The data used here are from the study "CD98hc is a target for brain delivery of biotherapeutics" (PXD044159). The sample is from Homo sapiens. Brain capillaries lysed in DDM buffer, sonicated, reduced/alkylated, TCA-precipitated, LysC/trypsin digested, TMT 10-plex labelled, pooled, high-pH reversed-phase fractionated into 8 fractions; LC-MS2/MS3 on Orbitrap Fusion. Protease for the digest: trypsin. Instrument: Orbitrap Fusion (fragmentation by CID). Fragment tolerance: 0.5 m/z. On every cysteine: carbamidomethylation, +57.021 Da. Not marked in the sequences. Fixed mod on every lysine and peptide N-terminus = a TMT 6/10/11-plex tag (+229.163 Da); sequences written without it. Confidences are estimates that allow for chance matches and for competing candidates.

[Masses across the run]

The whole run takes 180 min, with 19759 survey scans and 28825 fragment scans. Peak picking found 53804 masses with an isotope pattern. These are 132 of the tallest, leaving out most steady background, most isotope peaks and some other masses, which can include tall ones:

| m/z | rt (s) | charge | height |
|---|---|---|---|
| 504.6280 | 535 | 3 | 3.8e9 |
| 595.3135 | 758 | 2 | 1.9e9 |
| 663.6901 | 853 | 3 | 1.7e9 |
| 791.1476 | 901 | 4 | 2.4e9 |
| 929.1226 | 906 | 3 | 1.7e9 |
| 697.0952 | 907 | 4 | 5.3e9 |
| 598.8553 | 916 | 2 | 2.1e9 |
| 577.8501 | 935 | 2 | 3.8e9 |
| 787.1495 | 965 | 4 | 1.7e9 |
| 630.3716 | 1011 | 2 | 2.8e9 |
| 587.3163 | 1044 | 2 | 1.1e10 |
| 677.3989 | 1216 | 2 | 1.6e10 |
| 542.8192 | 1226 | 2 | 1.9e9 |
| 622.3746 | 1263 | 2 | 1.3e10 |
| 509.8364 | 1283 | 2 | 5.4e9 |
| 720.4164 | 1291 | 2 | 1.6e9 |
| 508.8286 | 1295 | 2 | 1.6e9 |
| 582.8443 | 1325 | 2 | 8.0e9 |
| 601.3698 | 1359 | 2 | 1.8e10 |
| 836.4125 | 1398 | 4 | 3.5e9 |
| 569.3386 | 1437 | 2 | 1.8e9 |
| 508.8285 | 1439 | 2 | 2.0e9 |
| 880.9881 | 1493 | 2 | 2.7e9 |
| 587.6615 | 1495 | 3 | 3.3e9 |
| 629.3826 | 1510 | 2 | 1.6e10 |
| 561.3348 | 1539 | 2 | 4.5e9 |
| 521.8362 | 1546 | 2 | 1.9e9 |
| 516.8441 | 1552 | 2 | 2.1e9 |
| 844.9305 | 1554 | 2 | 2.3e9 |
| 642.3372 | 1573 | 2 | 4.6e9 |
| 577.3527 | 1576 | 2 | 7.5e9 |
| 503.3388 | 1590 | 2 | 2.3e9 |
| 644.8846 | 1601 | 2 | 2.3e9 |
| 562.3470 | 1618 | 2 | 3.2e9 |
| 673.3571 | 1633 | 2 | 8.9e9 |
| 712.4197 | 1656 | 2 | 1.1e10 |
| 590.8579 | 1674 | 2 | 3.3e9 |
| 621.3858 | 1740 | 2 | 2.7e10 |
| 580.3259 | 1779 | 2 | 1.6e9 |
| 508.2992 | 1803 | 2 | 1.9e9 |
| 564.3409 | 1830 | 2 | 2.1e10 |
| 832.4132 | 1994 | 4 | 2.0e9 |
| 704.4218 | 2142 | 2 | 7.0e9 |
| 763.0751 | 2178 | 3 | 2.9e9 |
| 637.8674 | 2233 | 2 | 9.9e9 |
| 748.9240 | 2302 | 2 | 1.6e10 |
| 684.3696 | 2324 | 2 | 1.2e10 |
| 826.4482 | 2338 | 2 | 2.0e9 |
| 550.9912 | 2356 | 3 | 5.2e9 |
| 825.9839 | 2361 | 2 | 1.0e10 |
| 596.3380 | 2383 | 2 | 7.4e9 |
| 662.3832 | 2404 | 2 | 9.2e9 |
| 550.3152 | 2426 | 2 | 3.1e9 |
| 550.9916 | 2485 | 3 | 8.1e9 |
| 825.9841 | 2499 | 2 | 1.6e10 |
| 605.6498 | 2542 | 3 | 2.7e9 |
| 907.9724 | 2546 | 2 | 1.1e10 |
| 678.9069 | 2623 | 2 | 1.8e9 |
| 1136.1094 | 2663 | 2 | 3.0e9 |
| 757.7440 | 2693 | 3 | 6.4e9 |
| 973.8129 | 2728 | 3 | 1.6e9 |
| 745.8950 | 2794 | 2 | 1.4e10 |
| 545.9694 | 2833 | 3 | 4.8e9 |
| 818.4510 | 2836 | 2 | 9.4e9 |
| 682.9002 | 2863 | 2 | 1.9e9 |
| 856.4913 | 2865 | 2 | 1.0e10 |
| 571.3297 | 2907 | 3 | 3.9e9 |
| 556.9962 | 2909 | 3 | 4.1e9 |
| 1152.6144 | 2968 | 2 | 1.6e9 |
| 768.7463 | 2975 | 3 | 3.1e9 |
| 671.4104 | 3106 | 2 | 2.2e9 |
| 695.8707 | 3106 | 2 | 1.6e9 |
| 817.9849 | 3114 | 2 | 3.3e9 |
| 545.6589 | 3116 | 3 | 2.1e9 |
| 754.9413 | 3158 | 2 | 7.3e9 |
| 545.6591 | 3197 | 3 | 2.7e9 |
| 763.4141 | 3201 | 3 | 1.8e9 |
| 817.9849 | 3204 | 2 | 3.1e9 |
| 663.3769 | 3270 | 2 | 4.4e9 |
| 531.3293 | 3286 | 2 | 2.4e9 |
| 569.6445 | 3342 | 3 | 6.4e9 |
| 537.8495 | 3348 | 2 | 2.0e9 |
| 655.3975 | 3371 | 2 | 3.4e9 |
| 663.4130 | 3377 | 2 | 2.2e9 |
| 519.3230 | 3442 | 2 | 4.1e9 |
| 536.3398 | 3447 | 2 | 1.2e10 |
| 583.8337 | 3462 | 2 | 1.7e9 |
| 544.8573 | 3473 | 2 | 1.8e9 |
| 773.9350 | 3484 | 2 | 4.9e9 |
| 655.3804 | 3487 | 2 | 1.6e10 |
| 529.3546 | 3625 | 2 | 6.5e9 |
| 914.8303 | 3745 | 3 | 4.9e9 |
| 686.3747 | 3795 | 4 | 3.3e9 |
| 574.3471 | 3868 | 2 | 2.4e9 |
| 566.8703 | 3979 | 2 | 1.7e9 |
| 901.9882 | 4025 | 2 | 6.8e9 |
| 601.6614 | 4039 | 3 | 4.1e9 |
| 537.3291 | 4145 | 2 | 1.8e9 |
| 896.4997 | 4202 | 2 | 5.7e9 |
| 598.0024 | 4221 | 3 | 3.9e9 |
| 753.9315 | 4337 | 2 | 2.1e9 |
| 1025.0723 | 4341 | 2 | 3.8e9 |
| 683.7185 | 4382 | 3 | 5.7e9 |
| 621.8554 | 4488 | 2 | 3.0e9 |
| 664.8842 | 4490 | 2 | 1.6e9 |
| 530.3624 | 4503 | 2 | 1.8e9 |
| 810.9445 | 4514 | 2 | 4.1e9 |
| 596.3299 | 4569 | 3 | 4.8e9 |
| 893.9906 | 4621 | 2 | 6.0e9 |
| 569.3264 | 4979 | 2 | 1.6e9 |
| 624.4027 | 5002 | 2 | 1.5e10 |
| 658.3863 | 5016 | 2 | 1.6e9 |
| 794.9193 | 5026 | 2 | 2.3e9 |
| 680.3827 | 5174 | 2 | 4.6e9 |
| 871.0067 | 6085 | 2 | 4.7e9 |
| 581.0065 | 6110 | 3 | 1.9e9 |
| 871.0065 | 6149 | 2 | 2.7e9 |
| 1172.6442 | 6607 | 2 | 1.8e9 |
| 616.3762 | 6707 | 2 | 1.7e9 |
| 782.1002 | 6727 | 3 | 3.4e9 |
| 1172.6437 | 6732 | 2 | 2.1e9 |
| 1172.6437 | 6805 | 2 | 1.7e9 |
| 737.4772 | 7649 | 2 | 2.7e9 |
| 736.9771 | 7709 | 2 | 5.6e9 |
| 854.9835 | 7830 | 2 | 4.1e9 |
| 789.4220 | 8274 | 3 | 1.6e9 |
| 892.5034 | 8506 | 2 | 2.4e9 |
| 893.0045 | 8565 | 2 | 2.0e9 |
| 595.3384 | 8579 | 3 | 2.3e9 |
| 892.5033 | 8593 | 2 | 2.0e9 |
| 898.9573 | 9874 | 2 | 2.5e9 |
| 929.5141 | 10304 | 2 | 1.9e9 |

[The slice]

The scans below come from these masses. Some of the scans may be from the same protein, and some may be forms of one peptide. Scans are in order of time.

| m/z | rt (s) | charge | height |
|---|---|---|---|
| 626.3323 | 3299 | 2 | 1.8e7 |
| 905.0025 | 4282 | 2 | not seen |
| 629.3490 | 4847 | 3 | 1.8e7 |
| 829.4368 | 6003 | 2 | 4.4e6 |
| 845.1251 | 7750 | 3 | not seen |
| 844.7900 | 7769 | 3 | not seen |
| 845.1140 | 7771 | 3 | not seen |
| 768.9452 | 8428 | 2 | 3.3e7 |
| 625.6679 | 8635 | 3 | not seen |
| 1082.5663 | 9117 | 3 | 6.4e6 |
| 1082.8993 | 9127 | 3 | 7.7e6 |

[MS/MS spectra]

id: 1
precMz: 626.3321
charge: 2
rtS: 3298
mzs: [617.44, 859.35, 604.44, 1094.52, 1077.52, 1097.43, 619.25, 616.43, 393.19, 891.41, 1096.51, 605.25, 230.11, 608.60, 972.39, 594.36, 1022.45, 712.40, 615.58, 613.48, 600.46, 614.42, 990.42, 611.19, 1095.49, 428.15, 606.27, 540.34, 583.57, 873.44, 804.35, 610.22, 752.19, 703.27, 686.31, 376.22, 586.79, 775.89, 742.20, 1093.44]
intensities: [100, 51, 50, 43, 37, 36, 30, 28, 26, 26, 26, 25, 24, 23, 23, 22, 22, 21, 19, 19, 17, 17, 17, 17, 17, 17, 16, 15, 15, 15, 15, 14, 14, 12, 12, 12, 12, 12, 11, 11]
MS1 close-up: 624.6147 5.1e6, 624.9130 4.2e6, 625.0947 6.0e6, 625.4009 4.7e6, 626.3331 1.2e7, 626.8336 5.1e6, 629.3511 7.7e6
Possible sequences:
#1 YFYTSVSR [0.99]
Protein: HLA class I histocompatibility antigen, B alpha chain (HLA-B, P01889)
Matched peaks: 393.19 = b1, 540.34 = b2, 617.44 = parent-H2O++, 686.31 = b3-NH3, 703.27 = b3, 712.40 = y6, 804.35 = b4, 859.35 = y7, 873.44 = b5-H2O, 891.41 = b5, 972.39 = b6-H2O, 990.42 = b6, 1077.52 = b7

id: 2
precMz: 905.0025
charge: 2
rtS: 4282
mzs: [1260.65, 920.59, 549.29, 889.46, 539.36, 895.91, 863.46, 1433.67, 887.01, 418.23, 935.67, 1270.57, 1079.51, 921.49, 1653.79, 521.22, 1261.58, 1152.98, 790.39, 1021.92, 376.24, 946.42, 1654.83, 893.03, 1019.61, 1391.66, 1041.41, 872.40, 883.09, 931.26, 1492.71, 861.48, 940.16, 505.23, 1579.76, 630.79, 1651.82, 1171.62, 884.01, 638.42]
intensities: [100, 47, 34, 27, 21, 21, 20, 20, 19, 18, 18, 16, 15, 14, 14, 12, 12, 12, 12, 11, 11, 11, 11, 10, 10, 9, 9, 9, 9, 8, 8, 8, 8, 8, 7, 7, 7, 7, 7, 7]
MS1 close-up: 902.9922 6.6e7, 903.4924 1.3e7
Possible sequences:
#1 STMPGSVGPQVYK [0.99]
Protein: Delta-sarcoglycan (SGCD, Q92629)
Matched peaks: 376.24 = y1, 418.23 = b2, 521.22 = a3 or y2-H2O, 539.36 = y2, 549.29 = b3, 630.79 = y10++, 638.42 = y3, 790.39 = b6, 861.48 = a7, 863.46 = y5, 889.46 = b7, 895.91 = parent-H2O++, 920.59 = y6, 921.49 = y6 M+1, 946.42 = b8, 1019.61 = y7, 1171.62 = b10, 1260.65 = y10, 1261.58 = y10 M+1, 1270.57 = b11, 1391.66 = y11, 1433.67 = b12, 1492.71 = y12

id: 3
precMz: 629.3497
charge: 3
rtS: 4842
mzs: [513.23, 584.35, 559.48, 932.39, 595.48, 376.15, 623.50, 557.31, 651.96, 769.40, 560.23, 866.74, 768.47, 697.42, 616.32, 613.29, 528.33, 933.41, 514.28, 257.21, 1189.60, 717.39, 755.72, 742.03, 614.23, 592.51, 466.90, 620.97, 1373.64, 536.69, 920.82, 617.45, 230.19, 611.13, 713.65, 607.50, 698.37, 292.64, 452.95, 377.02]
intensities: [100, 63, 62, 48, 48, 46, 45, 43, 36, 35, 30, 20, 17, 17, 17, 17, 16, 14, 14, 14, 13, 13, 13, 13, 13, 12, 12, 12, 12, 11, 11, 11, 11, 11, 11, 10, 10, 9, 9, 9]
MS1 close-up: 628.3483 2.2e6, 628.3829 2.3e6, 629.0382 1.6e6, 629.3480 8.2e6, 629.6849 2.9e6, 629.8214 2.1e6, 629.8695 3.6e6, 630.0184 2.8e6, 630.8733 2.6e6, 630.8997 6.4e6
Possible sequences:
#1 AGGAAPDYWALAHK [0.99]
Protein: IQ motif and SEC7 domain-containing protein 1 (IQSEC1, Q6DN90)
Matched peaks: 257.21 = y2++, 292.64 = y3++, 376.15 = y1 or b7-H2O++, 466.90 = b8++, 513.23 = y2, 514.28 = y2 M+1, 557.31 = b5, 559.48 = y7++, 560.23 = b9++, 584.35 = y3, 595.48 = b10++, 623.50 = parent-H2O+++, 651.96 = b11++, 697.42 = y4, 698.37 = y4 M+1, 768.47 = y5, 769.40 = b7, 932.39 = b8, 933.41 = b8 M+1, 1189.60 = b10, 1373.64 = b12

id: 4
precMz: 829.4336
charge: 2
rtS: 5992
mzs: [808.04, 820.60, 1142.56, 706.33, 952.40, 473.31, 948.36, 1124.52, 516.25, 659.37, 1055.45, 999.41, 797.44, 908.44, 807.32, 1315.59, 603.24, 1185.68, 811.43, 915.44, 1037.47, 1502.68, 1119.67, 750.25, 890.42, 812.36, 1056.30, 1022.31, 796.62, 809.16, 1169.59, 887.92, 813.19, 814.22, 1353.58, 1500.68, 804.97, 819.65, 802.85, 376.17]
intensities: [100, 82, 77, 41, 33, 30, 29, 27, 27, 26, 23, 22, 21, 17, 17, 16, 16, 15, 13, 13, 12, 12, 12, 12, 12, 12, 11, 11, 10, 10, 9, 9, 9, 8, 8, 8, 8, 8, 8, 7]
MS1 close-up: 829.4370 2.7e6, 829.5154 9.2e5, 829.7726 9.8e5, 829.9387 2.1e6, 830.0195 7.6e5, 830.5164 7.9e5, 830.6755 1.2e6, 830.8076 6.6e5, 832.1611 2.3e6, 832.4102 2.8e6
Possible sequences:
#1 MQFSFEGPEK [0.95]
Protein: IQ motif and SEC7 domain-containing protein 1 (IQSEC1, Q6DN90)
Matched peaks: 376.17 = y1, 659.37 = y4, 706.33 = b4-NH3, 820.60 = parent-H2O++, 999.41 = b6, 1022.31 = y7, 1169.59 = y8

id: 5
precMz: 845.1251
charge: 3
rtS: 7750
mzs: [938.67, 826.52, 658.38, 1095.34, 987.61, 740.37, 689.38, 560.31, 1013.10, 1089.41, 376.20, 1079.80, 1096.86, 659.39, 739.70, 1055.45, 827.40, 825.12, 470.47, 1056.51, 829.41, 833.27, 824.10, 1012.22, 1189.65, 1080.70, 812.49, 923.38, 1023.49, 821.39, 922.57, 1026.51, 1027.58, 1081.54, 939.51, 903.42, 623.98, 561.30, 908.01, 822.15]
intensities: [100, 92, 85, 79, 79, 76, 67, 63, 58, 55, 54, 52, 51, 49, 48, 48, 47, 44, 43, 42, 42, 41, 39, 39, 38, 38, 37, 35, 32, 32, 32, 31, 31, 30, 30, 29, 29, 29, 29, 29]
Possible sequences:
#1 VSALTQMESACVSIHEALK with an M+1 precursor [0.55]
#2 anything else [0.45]
Protein: Transmembrane emp24 domain-containing protein 7 (TMED7, Q9Y3B3) (or a close relative), if the peptide is right
Matched peaks: 376.20 = y1, 560.31 = y3, 561.30 = y3 M+1, 623.98 = b10++, 689.38 = y4, 826.52 = y5, 827.40 = y5 M+1, 829.41 = b6, 922.57 = b15++, 939.51 = y6, 1023.49 = y16++, 1026.51 = y7

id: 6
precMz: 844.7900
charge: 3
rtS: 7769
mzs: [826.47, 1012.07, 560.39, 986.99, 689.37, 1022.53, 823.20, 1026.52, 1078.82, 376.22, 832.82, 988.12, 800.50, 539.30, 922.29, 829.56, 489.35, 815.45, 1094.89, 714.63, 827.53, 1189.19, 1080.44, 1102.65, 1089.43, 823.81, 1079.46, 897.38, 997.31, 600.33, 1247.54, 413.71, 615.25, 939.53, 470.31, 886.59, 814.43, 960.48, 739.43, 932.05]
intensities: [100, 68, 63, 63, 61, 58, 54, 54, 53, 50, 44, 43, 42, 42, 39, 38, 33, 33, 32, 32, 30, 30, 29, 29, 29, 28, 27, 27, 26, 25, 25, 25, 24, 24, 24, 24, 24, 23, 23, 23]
Possible sequences:
#1 VSALTQMESACVSIHEALK [0.99]
Protein: Transmembrane emp24 domain-containing protein 7 (TMED7, Q9Y3B3) (or a close relative)
Matched peaks: 376.22 = y1, 413.71 = y5++, 470.31 = y6++, 489.35 = y2, 560.39 = y3, 600.33 = b4, 615.25 = b10-H2O++, 689.37 = y4, 826.47 = y5, 827.53 = y5 M+1, 829.56 = b6, 922.29 = b15++, 939.53 = y6, 960.48 = b7, 986.99 = b16++, 1022.53 = b17++, 1026.52 = y7, 1078.82 = b18++, 1089.43 = b8, 1102.65 = y18++, 1247.54 = b10

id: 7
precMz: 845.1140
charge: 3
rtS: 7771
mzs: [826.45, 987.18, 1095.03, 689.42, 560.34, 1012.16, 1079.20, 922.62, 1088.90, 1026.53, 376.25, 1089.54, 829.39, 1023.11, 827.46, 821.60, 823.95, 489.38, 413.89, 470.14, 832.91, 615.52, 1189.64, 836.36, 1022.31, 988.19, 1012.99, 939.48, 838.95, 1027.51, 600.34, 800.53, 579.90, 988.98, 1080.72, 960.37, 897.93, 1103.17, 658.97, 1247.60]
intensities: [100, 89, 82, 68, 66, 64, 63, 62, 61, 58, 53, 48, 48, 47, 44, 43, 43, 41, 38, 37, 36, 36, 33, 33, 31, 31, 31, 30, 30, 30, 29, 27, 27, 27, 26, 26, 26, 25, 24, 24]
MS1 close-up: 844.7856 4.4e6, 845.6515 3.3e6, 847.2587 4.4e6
Possible sequences:
#1 VSALTQMESACVSIHEALK with an M+1 precursor [0.75]
#2 anything else [0.25]
Protein: Transmembrane emp24 domain-containing protein 7 (TMED7, Q9Y3B3) (or a close relative), if the peptide is right
Matched peaks: 376.25 = y1, 413.89 = y5++, 489.38 = y2, 560.34 = y3, 579.90 = b9-H2O++, 600.34 = b4, 689.42 = y4, 826.45 = y5, 827.46 = y5 M+1, 829.39 = b6, 838.95 = parent-H2O+++, 922.62 = b15++, 939.48 = y6, 960.37 = b7, 987.18 = b16++, 1022.31 = b17++, 1026.53 = y7, 1027.51 = y7 M+1, 1079.20 = b18++, 1089.54 = b8, 1247.60 = b10

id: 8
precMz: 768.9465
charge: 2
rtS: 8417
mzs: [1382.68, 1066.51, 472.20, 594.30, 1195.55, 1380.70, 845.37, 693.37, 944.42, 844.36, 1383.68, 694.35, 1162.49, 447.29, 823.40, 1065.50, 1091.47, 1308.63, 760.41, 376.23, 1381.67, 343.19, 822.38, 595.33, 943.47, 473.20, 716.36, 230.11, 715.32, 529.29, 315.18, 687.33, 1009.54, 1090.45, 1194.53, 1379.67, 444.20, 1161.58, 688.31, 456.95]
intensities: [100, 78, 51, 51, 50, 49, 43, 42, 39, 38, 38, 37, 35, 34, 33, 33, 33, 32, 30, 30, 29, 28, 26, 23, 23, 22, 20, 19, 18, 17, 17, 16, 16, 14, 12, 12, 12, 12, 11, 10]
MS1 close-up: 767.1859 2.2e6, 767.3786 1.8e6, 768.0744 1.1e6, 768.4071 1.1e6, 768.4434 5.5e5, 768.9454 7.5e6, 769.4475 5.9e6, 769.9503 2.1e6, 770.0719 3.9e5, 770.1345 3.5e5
Possible sequences:
#1 LEGWEVFAK [0.99]
Protein: NADH dehydrogenase [ubiquinone] 1 alpha subcomplex subunit 11 (NDUFA11, Q86Y39)
Matched peaks: 315.18 = a1, 343.19 = b1, 376.23 = y1, 444.20 = a2, 447.29 = y2, 472.20 = b2, 473.20 = b2 M+1, 529.29 = b3, 594.30 = y3, 595.33 = y3 M+1, 687.33 = a4, 693.37 = y4, 715.32 = b4, 822.38 = y5, 844.36 = b5, 943.47 = b6, 1065.50 = y7, 1090.45 = b7, 1161.58 = b8, 1194.53 = y8

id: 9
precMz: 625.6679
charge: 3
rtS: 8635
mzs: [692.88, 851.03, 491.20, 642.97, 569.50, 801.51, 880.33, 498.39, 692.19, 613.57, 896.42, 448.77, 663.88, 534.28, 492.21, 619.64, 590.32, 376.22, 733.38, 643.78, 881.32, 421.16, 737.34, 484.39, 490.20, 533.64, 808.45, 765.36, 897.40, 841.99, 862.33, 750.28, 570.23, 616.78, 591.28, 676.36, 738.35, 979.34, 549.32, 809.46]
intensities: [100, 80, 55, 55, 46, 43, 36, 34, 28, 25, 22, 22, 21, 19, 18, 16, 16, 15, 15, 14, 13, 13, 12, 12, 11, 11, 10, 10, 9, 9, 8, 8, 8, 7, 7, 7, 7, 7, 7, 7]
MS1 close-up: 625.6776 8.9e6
Possible sequences:
#1 FISVGYVDDTQFVR [0.99]
Protein: HLA class I histocompatibility antigen, B alpha chain (HLA-B, P01889) (or a close relative)
Matched peaks: 421.16 = y3, 490.20 = b2 or y8++, 498.39 = b7++, 613.57 = b9++, 619.64 = parent-H2O+++, 663.88 = b10++, 676.36 = b4, 733.38 = b5, 750.28 = y13++, 765.36 = y6, 801.51 = b12++, 841.99 = b13-H2O++, 851.03 = b13++, 862.33 = y7-H2O, 880.33 = y7, 881.32 = y7 M+1, 896.42 = b6, 897.40 = b6 M+1, 979.34 = y8

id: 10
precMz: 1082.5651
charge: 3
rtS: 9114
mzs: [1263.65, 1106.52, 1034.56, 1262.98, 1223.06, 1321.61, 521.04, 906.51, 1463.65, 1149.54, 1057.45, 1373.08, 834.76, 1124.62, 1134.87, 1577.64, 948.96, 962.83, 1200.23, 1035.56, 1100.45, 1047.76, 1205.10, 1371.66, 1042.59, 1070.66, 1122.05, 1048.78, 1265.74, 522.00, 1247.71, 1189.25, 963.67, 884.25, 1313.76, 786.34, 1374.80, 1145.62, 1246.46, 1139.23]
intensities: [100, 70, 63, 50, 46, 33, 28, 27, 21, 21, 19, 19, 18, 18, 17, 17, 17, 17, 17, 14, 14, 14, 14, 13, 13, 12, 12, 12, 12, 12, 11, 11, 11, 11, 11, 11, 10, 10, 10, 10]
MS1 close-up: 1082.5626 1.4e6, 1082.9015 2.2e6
Possible sequences:
#1 GNSGLGFSIAGGTDNPHIGDDPSIFITK [0.90]
Protein: Disks large homolog 4 (DLG4, P78352)
Matched peaks: 786.34 = y12++, 906.51 = b17++, 962.83 = b18++, 1034.56 = y7, 1035.56 = y7 M+1, 1057.45 = y18++, 1106.52 = b21++, 1149.54 = y8, 1321.61 = y10, 1463.65 = b14, 1577.64 = b15

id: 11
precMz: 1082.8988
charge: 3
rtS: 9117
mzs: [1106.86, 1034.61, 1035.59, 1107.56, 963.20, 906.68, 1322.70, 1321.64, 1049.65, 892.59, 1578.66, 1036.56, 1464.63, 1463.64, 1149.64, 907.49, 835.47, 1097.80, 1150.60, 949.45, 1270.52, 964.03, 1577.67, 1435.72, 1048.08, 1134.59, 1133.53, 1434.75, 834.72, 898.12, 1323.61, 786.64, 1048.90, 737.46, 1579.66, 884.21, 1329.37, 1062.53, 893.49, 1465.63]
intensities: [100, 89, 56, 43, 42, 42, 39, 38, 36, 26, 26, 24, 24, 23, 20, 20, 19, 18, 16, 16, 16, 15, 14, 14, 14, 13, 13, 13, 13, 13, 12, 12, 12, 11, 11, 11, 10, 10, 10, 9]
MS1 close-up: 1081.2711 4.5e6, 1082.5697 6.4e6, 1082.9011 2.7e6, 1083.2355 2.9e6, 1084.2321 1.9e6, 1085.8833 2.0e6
Possible sequences:
#1 GNSGLGFSIAGGTDNPHIGDDPSIFITK with an M+1 precursor [0.40]
#2 GNSGLGFSIAGGTDN(deam)PHIGDDPSIFITK [0.30]
#3 anything else [0.30]
Protein: Disks large homolog 4 (DLG4, P78352), if the peptide is right
Matched peaks (best match): 737.46 = y4, 786.64 = y12++, 906.68 = b17++, 949.45 = b8 or y15++, 963.20 = b18++, 1034.61 = y7, 1035.59 = y7 M+1, 1048.08 = y18-H2O++, 1062.53 = b9, 1106.86 = b21++, 1133.53 = b10, 1149.64 = y8, 1150.60 = y8 M+1, 1321.64 = y10, 1322.70 = y10 M+1, 1434.75 = y11, 1435.72 = b27++, 1463.64 = b14, 1464.63 = b14 M+1, 1577.67 = b15

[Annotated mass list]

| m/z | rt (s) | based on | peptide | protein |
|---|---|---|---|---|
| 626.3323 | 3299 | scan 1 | YFYTSVSR | HLA-B |
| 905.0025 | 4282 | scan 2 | STMPGSVGPQVYK | SGCD |
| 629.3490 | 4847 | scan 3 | AGGAAPDYWALAHK | IQSEC1 |
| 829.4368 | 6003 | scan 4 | MQFSFEGPEK | IQSEC1 |
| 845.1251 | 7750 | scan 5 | VSALTQMESACVSIHEALK with an M+1 precursor (uncertain) | TMED7 (or a close relative), if the peptide is right |
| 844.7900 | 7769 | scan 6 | VSALTQMESACVSIHEALK | TMED7 (or a close relative) |
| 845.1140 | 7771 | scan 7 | VSALTQMESACVSIHEALK with an M+1 precursor (uncertain) | TMED7 (or a close relative), if the peptide is right |
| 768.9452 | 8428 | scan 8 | LEGWEVFAK | NDUFA11 |
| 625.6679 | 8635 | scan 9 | FISVGYVDDTQFVR | HLA-B (or a close relative) |
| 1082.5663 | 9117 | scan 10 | GNSGLGFSIAGGTDNPHIGDDPSIFITK | DLG4 |
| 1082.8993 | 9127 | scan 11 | GNSGLGFSIAGGTDNPHIGDDPSIFITK with an M+1 precursor (only a guess) | DLG4, if the peptide is right |

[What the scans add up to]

- Scans 1 and 9: 2 peptides of HLA class I histocompatibility antigen, B alpha chain (HLA-B, P01889). These scans cover residues 31-38 and 46-59 of its 362 residues. 1 of the peptides could also come from a close relative.
- Scans 3 and 4: 2 peptides of IQ motif and SEC7 domain-containing protein 1 (IQSEC1, Q6DN90). These scans cover residues 177-186 and 336-349 of its 963 residues.